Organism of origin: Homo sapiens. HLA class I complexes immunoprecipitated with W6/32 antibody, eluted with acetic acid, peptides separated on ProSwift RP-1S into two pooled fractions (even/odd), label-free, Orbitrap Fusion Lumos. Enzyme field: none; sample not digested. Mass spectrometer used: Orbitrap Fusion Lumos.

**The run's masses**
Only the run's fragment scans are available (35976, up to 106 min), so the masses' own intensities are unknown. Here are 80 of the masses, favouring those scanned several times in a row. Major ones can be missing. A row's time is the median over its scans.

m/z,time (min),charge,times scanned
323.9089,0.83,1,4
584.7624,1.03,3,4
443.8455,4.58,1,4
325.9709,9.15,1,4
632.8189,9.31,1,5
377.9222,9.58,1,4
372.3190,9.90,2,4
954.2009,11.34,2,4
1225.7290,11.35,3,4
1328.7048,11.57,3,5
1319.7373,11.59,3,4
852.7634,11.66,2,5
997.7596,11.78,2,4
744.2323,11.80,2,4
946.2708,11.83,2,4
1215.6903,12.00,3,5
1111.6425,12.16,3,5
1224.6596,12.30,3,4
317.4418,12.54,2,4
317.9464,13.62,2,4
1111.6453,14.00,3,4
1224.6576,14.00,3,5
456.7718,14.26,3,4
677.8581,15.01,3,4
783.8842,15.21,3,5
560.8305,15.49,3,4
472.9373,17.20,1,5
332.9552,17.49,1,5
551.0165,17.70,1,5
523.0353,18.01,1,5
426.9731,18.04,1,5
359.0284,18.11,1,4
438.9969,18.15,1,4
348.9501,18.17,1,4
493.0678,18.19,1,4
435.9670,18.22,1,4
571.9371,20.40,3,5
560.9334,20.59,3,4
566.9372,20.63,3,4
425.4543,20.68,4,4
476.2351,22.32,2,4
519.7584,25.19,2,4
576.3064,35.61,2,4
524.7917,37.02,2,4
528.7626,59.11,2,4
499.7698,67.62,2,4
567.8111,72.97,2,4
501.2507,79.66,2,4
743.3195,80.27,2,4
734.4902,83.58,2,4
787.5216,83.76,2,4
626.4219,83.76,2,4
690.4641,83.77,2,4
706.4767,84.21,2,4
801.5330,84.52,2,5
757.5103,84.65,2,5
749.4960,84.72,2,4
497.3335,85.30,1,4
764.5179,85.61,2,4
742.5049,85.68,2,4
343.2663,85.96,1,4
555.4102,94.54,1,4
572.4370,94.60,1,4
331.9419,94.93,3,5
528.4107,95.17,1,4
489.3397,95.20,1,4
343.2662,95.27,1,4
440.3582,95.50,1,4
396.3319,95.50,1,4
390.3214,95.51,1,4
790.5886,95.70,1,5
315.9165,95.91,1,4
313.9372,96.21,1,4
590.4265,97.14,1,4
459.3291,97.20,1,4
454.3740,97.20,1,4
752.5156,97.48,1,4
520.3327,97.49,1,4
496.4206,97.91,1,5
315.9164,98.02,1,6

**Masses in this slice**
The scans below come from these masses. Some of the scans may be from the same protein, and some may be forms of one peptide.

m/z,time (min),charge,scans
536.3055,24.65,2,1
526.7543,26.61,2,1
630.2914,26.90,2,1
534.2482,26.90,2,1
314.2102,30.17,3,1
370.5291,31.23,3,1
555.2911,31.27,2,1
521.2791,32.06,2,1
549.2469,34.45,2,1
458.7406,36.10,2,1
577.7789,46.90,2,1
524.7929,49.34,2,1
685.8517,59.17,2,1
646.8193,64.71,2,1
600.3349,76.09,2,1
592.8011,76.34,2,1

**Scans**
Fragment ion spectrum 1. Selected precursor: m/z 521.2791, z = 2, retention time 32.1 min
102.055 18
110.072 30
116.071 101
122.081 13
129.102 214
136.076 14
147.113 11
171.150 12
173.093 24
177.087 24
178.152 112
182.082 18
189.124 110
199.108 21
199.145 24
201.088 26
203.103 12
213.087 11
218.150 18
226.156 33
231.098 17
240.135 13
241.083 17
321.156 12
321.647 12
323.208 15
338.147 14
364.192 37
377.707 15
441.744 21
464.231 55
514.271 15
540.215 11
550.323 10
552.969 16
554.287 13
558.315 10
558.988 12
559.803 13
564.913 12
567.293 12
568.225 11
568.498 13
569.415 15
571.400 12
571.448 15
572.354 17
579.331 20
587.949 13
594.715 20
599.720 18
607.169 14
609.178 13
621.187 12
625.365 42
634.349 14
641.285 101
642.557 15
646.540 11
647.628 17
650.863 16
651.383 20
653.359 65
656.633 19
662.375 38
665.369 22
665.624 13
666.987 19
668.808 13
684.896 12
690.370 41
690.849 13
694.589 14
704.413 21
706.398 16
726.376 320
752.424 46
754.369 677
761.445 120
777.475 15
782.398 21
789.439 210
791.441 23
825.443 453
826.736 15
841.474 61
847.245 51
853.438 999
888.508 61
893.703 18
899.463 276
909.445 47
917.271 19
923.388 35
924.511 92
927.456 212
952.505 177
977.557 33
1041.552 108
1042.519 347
Annotation: immonium E 102.055 | immonium H 110.072 | a2 173.093 | y2 189.124 | b2 201.088 | b3 338.147 | internal HRM(+15.99)L 554.287 | b5 641.285 | b6-CH4SO 690.370 | y6 704.413 | a6 726.376 | b6 754.369 | y7-CH4SO 777.475 | b7-CH4SO 789.439 | a7 825.443 | y7 841.474 | b7 853.438 | b8-CH4SO 888.508 | a8 924.511 | b8 952.505 | precursor 1041.552
Likeliest peptide: AEHRM(+15.99)LVVA, 99%
From: E3 ubiquitin-protein ligase UBR5 (UBR5, O95071)

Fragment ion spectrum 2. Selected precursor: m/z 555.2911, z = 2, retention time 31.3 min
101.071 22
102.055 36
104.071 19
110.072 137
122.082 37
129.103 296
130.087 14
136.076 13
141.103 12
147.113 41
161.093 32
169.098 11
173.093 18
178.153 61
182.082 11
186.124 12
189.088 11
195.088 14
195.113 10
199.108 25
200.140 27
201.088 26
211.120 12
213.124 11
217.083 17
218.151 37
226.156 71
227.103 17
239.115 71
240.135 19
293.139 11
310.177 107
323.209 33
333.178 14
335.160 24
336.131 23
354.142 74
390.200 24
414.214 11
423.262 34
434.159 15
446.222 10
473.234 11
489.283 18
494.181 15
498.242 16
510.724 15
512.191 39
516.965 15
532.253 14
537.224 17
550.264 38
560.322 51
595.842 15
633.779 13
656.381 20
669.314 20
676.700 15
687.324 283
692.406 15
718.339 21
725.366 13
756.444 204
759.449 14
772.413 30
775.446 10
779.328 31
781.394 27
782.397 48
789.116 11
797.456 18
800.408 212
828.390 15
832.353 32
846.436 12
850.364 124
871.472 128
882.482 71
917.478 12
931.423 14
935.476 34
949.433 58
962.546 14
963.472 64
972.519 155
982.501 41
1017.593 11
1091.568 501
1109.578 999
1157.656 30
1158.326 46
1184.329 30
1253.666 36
Annotation: immonium H 110.072 | y1-H2O 129.103 | y1-NH3 130.087 | immonium Y 136.076 | y1 147.113 | a2 211.120 | b2 239.115 | y2 310.177 | b6-H2O^2 335.160 | b3-H2O 336.131 | b3 354.142 | internal HLY 414.214 | y3 423.262 | b8-H2O^2 473.234 | b5-H2O 532.253 | b5 550.264 | y4 560.322 | b6-H2O 669.314 | b6 687.324 | y6 756.444 | a7 772.413 | b7-H2O 782.397 | b7 800.408 | y7 871.472 | a8 935.476 | b8 963.472 | y8 972.519 | precursor 1109.578
Likeliest peptide: HTDPVHLYK, 99%
From: Ras GTPase-activating-like protein IQGAP3 (IQGAP3, Q86VI3)

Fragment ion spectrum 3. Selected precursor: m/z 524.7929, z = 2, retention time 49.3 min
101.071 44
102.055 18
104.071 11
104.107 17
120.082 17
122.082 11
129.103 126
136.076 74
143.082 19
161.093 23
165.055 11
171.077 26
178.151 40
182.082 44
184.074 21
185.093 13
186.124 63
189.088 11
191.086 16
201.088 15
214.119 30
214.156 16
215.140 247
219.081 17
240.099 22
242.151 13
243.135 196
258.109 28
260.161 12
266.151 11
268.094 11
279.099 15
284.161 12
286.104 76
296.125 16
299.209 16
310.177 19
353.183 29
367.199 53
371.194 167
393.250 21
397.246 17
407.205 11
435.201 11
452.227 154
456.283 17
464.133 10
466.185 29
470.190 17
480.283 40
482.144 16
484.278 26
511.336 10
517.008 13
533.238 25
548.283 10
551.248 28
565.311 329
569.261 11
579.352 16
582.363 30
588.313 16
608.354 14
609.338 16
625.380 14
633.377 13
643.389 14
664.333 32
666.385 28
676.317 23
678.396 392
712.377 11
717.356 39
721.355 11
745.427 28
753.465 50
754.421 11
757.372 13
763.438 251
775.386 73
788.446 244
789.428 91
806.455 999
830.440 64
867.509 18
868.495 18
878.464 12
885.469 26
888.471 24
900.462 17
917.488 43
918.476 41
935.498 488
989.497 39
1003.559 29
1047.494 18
Annotation: immonium Q 101.071 | immonium E 102.055 | immonium Y 136.076 | y1 182.082 | internal QI-CO 214.156 | a2 215.140 | internal EQ-H2O 240.099 | internal QI 242.151 | b2 243.135 | internal EQ 258.109 | y2-NH3 279.099 | y2 296.125 | b3-H2O 353.183 | b3 371.194 | y3-NH3 435.201 | y3 452.227 | a4 456.283 | b4 484.278 | internal QIIR 511.336 | y4-NH3 548.283 | y4 565.311 | b5-H2O 579.352 | y5 678.396 | b6 753.465 | y6-NH3 789.428 | y6 806.455 | b7 867.509 | y7-H2O 917.488 | y7-NH3 918.476 | y7 935.498
Likeliest peptide: IEQIIRNY, 99%
From: NF-kappa-B-repressing factor (NKRF, O15226)

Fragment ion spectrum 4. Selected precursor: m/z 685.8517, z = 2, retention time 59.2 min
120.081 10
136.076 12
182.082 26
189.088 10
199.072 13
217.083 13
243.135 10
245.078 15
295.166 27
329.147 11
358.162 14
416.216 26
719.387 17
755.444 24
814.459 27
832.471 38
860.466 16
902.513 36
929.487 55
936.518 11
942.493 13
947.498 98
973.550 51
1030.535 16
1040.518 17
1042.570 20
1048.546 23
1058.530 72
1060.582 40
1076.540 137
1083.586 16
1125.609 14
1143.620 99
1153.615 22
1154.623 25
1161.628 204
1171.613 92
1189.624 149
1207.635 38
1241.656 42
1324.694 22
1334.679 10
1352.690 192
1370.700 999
Annotation: immonium F 120.081 | immonium Y 136.076 | y1 182.082 | a2 189.088 | b2-H2O 199.072 | b2 217.083 | y2 295.166 | internal LDE 358.162 | b6 719.387 | b7-H2O 814.459 | b7 832.471 | b8-H2O 929.487 | y7 936.518 | b8 947.498 | a9 1048.546 | b9-H2O 1058.530 | b9 1076.540 | y8 1083.586 | y9 1154.623 | a10 1161.628 | b10-H2O 1171.613 | b10 1189.624 | y10 1241.656 | precursor 1370.700
Likeliest peptide: ESAFRKLDELY, 99%
From: Large ribosomal subunit protein uL4 (RPL4, P36578)

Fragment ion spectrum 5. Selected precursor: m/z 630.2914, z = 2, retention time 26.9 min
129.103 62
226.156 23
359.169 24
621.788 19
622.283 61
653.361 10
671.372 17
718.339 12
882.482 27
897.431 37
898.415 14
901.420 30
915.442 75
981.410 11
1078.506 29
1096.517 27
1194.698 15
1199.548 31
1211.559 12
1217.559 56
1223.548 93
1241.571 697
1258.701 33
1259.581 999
Annotation: b3 359.169 | b5-H2O 653.361 | b5 671.372 | b7-H2O 897.431 | b7-NH3 898.415 | y6 901.420 | b7 915.442 | b8 1078.506 | precursor 1259.581
Likeliest peptide: RSDRREDYY, 90%
From: Ubiquitin carboxyl-terminal hydrolase 7 (USP7, Q93009)

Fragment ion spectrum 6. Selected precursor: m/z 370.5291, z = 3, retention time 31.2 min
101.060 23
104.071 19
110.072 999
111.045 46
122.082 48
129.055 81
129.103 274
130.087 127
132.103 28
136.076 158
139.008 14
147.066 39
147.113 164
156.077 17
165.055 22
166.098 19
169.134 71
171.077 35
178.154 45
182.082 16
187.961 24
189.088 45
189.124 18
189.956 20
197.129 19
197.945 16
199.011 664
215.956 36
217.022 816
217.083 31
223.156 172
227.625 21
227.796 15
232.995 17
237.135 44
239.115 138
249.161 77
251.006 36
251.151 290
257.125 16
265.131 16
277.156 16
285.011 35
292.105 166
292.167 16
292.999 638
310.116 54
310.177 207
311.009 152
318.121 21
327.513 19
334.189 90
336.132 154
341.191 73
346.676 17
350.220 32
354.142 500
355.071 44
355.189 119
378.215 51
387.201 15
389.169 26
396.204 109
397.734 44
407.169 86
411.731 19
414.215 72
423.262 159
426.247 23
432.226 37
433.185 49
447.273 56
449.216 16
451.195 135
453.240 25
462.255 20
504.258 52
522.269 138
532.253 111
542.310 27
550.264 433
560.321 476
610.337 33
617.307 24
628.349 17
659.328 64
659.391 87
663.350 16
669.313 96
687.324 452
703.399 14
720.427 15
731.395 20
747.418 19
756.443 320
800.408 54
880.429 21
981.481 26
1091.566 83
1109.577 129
Same neutral mass as scan 2, at another charge and at about the same time. The peaks in common include scan 2's b5, b6, b7, y1, y2, y3, y4 and y6.
Annotation: immonium H 110.072 | y1-H2O 129.103 | y1-NH3 130.087 | immonium Y 136.076 | y1 147.113 | internal PV-CO 169.134 | internal TD-CO 189.088 | internal PV 197.129 | internal TD 217.083 | internal HL-CO 223.156 | internal VH 237.135 | b2 239.115 | internal LY-CO 249.161 | internal HL 251.151 | internal LY 277.156 | y2-H2O 292.167 | y2 310.177 | internal PVH 334.189 | b3-H2O 336.132 | internal VHL 350.220 | b3 354.142 | internal HLY 414.215 | y3 423.262 | b4-H2O 433.185 | internal PVHL 447.273 | internal DPVH 449.216 | b4 451.195 | a5 522.269 | b5-H2O 532.253 | y4-H2O 542.310 | b5 550.264 | y4 560.321 | internal PVHLY 610.337 | a6 659.328 | y5 659.391 | b6-H2O 669.313 | b6 687.324 | y6 756.443 | b7 800.408 | precursor 1109.577
Likeliest peptide: HTDPVHLYK, 99%
From: Ras GTPase-activating-like protein IQGAP3 (IQGAP3, Q86VI3)

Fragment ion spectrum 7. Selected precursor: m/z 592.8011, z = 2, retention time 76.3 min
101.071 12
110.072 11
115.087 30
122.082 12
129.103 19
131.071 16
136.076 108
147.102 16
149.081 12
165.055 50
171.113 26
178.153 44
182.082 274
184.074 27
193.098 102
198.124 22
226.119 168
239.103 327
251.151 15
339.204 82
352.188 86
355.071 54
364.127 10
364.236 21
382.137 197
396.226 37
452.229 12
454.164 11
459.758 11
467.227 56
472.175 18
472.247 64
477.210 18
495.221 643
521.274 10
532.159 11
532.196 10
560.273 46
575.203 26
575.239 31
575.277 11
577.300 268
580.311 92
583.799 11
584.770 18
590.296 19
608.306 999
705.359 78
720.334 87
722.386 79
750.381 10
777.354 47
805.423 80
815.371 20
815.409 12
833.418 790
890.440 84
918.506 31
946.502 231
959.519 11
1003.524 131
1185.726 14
Annotation: immonium Q 101.071 | immonium H 110.072 | immonium Y 136.076 | internal LG 171.113 | y1 182.082 | internal PQ-CO 198.124 | internal PQ 226.119 | y2 239.103 | internal HL 251.151 | internal IPQ 339.204 | y3 352.188 | b3-H2O 364.127 | internal HLI 364.236 | b3 382.137 | internal PQLG 396.226 | a4 467.227 | b4-H2O 477.210 | b4 495.221 | y5-NH3 560.273 | y5 577.300 | a5 580.311 | precursor-H2O^2 583.799 | b5-H2O 590.296 | b5 608.306 | b6 705.359 | a7 805.423 | b7-H2O 815.409 | b7 833.418 | a8 918.506 | b8 946.502 | b9 1003.524
Likeliest peptide: DEHLIPQLGY, 99%
From: Bromodomain and WD repeat-containing protein 1 (BRWD1, Q9NSI6)

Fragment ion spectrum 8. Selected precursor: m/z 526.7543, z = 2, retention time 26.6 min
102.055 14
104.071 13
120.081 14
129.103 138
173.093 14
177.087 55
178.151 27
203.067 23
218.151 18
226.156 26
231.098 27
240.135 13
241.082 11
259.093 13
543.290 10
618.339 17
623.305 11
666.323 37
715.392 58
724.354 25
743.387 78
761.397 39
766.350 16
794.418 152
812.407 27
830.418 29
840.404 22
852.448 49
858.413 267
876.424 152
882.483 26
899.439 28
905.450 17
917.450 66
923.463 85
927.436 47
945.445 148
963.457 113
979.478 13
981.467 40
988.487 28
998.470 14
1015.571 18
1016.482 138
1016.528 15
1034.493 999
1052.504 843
Annotation: a1 102.055 | immonium F 120.081 | y2 177.087 | a2 231.098 | b2-H2O 241.082 | b2 259.093 | b4 543.290 | y6 666.323 | b6-H2O 743.387 | b6 761.397 | y7 794.418 | b7-H2O 858.413 | b7 876.424 | y8-H2O 905.450 | y8 923.463 | b8-H2O 945.445 | b8 963.457 | precursor 1052.504
Likeliest peptide: EEKRAFDSA, 99%
From: MICOS complex subunit MIC60 (IMMT, Q16891)

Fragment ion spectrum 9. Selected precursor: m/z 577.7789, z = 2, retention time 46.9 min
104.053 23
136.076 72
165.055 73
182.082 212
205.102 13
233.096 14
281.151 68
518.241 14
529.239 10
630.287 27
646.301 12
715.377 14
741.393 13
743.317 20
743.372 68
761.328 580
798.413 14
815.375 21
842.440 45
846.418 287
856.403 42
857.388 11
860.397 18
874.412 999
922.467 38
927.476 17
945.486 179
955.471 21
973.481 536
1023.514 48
Annotation: immonium M 104.053 | immonium Y 136.076 | y1 182.082 | a2 205.102 | b2 233.096 | y2 281.151 | b4 518.241 | internal ERQD 529.239 | b5 646.301 | b6-H2O 743.317 | b6 761.328 | a7 846.418 | b7-H2O 856.403 | b7-NH3 857.388 | b7 874.412 | y7 922.467 | a8 945.486 | b8-H2O 955.471 | b8 973.481 | y8 1023.514
Likeliest peptide: MTERQDLVY, 99%
From: E3 ubiquitin-protein ligase UBR5 (UBR5, O95071)

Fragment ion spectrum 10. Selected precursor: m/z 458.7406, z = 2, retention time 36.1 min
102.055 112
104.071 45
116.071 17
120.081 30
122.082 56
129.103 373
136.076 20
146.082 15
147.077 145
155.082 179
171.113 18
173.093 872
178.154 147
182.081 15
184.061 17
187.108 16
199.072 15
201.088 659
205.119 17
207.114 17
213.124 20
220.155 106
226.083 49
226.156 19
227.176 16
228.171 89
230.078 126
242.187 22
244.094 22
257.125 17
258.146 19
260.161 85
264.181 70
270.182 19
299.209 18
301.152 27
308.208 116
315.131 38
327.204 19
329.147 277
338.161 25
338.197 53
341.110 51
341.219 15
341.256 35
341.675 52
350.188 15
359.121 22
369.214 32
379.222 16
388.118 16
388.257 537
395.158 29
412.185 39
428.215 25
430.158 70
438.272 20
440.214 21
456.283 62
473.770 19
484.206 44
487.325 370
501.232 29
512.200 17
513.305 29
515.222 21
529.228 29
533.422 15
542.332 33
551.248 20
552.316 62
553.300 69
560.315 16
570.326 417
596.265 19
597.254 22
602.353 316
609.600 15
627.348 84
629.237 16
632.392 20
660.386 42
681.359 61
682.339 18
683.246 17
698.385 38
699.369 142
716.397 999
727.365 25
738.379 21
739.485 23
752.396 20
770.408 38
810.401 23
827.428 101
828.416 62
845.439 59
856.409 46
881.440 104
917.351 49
Annotation: immonium E 102.055 | y2 147.077 | internal LG 171.113 | a2 173.093 | b2 201.088 | internal EN-H2O 226.083 | internal VK 228.171 | internal ND 230.078 | internal KL 242.187 | internal EN 244.094 | y3 260.161 | internal KLG 299.209 | b3 315.131 | internal NDV 329.147 | internal END-H2O 341.110 | internal VKL 341.256 | y7-NH3^2 350.188 | internal END 359.121 | y4 388.257 | b4 430.158 | internal DVKL 456.283 | y5 487.325 | a5 501.232 | b5-NH3 512.200 | b5 529.228 | y6 602.353 | y7-H2O 698.385 | y7-NH3 699.369 | y7 716.397 | b7-H2O 752.396 | b7 770.408 | b8-NH3 810.401 | b8 827.428 | y8-NH3 828.416 | y8 845.439
Likeliest peptide: AENDVKLGA, 99%
From: Ubiquitin-like domain-containing CTD phosphatase 1 (UBLCP1, Q8WVY7)

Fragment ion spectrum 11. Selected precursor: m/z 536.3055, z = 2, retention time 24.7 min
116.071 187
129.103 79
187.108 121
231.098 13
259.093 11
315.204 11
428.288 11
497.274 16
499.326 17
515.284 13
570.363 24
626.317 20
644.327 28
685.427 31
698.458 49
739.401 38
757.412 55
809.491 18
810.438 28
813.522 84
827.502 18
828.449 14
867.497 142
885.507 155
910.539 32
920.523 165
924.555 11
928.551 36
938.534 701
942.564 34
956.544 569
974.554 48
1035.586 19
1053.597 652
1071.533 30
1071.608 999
Annotation: y1 116.071 | y2 187.108 | a2 231.098 | b2 259.093 | y3 315.204 | y4 428.288 | b4-H2O 497.274 | internal KKEL 499.326 | b4 515.284 | b5-H2O 626.317 | b5 644.327 | y6 685.427 | b6-H2O 739.401 | b6 757.412 | y7 813.522 | b7-H2O 867.497 | b7 885.507 | y8-H2O 924.555 | a8 928.551 | b8-H2O 938.534 | y8 942.564 | b8 956.544 | precursor 1071.608
Likeliest peptide: EEKKELKAP, 99%
From: Transcription factor E2-alpha (TCF3, P15923)

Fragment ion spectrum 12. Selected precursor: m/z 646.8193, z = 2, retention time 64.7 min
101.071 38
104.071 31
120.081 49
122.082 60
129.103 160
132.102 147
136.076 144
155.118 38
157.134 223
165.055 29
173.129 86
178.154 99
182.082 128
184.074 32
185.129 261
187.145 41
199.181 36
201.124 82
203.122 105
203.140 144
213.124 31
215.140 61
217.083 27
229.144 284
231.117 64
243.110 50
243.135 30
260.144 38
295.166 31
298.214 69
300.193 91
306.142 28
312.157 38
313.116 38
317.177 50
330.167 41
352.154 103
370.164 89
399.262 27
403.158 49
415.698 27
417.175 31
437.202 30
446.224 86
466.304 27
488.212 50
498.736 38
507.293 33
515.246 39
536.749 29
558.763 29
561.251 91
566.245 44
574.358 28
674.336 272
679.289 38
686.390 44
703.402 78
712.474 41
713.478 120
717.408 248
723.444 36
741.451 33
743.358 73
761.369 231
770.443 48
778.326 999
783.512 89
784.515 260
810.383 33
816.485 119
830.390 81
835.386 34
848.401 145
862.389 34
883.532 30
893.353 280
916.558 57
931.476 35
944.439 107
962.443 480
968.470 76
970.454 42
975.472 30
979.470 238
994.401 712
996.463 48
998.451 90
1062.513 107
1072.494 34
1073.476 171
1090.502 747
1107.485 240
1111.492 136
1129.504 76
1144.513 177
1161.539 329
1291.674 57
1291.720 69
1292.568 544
Annotation: immonium Q 101.071 | y1 132.102 | y2-H2O 185.129 | y2 203.140 | b2 260.144 | b7-H2O^2 415.698 | internal SSNQ 417.175 | b3 446.224 | y5-NH3 515.246 | b9-H2O^2 536.749 | b4 561.251 | b5 674.336 | b6-H2O 743.358 | b6 761.369 | b7-H2O 830.390 | b7 848.401 | b8-H2O 944.439 | b8 962.443 | a9 1062.513 | b9-H2O 1072.494 | b9-NH3 1073.476 | b9 1090.502 | b10-NH3 1144.513 | b10 1161.539
Likeliest peptide: KMWDLSSNQAI, 99%
From: mRNA export factor RAE1 (RAE1, P78406)

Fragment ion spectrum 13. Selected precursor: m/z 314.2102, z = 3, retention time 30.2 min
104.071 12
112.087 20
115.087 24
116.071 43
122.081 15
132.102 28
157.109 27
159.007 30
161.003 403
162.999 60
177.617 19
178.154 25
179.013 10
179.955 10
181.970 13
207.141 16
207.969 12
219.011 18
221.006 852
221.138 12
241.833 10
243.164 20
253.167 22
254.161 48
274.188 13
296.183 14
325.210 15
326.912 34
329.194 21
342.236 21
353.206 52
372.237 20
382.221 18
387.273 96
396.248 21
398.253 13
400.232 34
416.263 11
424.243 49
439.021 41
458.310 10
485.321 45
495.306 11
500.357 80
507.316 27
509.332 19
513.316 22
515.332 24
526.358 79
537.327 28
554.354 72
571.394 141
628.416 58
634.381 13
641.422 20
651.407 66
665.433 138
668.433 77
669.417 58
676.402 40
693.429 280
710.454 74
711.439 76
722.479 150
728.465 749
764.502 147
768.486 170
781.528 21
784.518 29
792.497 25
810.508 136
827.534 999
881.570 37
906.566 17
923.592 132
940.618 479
Annotation: immonium R-NH3 112.087 | y1 132.102 | b2^2 157.109 | b4^2 221.138 | b2-NH3 296.183 | a3 342.236 | b3-NH3 353.206 | y3 387.273 | b4-NH3 424.243 | y4 500.357 | a5 526.358 | b5-NH3 537.327 | b5 554.354 | y5 571.394 | y6 628.416 | b6-NH3 693.429 | b6 710.454 | y7 784.518 | b7-NH3 792.497 | precursor 940.618
Likeliest peptide: RRGAIRVL, 99%
From: FAD-dependent oxidoreductase domain-containing protein 1 (FOXRED1, Q96CU9)

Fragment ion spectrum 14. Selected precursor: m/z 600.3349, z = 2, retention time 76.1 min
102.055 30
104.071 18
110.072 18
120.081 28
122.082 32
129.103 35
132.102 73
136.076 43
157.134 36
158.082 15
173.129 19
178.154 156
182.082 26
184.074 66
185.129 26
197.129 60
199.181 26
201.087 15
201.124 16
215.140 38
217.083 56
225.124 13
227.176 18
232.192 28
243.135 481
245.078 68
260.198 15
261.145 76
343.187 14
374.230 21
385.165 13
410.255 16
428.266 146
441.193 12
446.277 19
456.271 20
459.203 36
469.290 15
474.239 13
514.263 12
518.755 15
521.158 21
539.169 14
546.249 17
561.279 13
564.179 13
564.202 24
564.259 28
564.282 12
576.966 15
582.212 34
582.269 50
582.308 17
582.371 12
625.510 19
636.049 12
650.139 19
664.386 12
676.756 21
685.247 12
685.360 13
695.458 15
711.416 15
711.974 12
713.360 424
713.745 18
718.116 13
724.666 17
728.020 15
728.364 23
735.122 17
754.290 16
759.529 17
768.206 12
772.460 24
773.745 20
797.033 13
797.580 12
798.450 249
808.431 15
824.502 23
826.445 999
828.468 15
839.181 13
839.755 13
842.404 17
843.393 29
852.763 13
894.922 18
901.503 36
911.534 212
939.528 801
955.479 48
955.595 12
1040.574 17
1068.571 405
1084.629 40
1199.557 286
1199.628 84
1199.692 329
Annotation: immonium E 102.055 | y1 132.102 | internal II-CO 199.181 | a2 217.083 | internal II 227.176 | y2-H2O 243.135 | b2 245.078 | y2 261.145 | y3 374.230 | internal LRAQ 469.290 | b4 514.263 | a6 685.360 | b6 713.360 | a7 798.450 | b7-H2O 808.431 | y7-H2O 824.502 | b7 826.445 | a8 911.534 | b8 939.528 | y8 955.595 | a9 1040.574 | b9 1068.571
Likeliest peptide: DELRAQIIEL, 99%
From: CD2-associated protein (CD2AP, Q9Y5K6)

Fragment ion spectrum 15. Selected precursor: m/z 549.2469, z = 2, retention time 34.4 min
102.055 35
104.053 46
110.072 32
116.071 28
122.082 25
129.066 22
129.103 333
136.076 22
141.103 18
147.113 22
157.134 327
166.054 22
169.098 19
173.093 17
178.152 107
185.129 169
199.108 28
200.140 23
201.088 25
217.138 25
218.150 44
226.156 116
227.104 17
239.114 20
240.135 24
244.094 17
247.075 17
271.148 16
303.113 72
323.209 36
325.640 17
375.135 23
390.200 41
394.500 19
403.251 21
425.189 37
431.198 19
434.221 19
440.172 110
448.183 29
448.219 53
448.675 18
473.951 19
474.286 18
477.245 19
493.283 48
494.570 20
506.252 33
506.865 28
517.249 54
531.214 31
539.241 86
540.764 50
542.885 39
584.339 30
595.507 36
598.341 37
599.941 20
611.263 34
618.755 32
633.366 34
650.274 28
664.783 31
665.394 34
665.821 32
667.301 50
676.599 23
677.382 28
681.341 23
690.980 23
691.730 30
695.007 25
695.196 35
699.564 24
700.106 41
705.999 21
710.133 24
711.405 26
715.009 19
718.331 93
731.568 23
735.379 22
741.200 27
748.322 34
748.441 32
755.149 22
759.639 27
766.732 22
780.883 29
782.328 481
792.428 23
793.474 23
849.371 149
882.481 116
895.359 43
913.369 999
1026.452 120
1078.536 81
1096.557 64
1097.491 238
Annotation: y1-CH4SO 102.055 | immonium M 104.053 | immonium H 110.072 | a2 157.134 | y1 166.054 | b2 185.129 | y2-CH4SO 239.114 | internal DQ 244.094 | internal MD 247.075 | y2 303.113 | y5-NH3^2 325.640 | internal MDQ 375.135 | b4 431.198 | y3 440.172 | y7-H2O^2 448.183 | y7-NH3^2 448.675 | precursor-CH4SO^2 517.249 | y4 539.241 | y5-NH3 650.274 | y5 667.301 | y6-CH4SO 718.331 | y6 782.328 | y7-CH4SO 849.371 | y7-H2O 895.359 | y7 913.369 | y8 1026.452 | precursor 1097.491
Likeliest peptide: ALMDQVHHM(+15.99), 99%
From: S100P-binding protein (S100PBP, Q96BU1)

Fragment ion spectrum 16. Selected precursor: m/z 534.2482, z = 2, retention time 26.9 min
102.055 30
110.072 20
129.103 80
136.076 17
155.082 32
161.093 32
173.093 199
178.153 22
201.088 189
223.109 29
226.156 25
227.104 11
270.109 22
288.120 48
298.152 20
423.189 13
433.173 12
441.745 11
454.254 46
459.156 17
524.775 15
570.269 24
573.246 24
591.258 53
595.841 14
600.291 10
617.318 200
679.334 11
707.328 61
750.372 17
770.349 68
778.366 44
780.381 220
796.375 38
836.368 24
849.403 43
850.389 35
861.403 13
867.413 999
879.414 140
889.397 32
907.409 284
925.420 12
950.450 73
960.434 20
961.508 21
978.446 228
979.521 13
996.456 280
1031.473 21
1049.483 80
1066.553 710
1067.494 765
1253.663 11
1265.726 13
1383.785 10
Annotation: immonium E 102.055 | immonium H 110.072 | immonium Y 136.076 | y2 161.093 | a2 173.093 | b2 201.088 | b3-H2O 270.109 | b3 288.120 | y3 298.152 | b4-H2O 433.173 | y4 454.254 | internal SYYR 570.269 | y5-NH3 600.291 | y5 617.318 | b6 770.349 | y6 780.381 | y7-H2O 849.403 | y7-NH3 850.389 | y7 867.413 | a7 879.414 | b7-H2O 889.397 | b7 907.409 | a8 950.450 | b8-H2O 960.434 | b8 978.446 | y8 996.456 | precursor 1067.494
Likeliest peptide: AESYYRHAA, 99%
From: Nonsense-mediated mRNA decay factor SMG7 (SMG7, Q92540)

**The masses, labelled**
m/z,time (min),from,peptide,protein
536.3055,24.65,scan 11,EEKKELKAP,TCF3
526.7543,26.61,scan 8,EEKRAFDSA,IMMT
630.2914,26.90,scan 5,RSDRREDYY,USP7
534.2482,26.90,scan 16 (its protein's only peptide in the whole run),AESYYRHAA,SMG7 (rests on one peptide)
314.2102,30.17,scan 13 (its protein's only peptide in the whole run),RRGAIRVL,FOXRED1 (rests on one peptide)
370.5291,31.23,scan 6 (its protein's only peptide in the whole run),HTDPVHLYK,IQGAP3 (rests on one peptide)
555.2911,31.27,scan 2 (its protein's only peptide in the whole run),HTDPVHLYK,IQGAP3 (rests on one peptide)
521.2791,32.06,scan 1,AEHRM(+15.99)LVVA,UBR5
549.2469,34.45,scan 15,ALMDQVHHM(+15.99),S100PBP
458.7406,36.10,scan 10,AENDVKLGA,UBLCP1
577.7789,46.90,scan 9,MTERQDLVY,UBR5
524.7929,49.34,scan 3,IEQIIRNY,NKRF
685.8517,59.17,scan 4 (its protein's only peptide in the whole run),ESAFRKLDELY,RPL4 (rests on one peptide)
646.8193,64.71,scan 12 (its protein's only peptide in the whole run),KMWDLSSNQAI,RAE1 (rests on one peptide)
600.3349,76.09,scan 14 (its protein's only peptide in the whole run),DELRAQIIEL,CD2AP (rests on one peptide)
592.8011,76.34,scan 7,DEHLIPQLGY,BRWD1

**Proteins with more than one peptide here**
- Scans 1 and 9: 2 peptides of E3 ubiquitin-protein ligase UBR5 (UBR5, O95071). These scans cover residues 2639-2647 and 2723-2731 of its 2799 residues.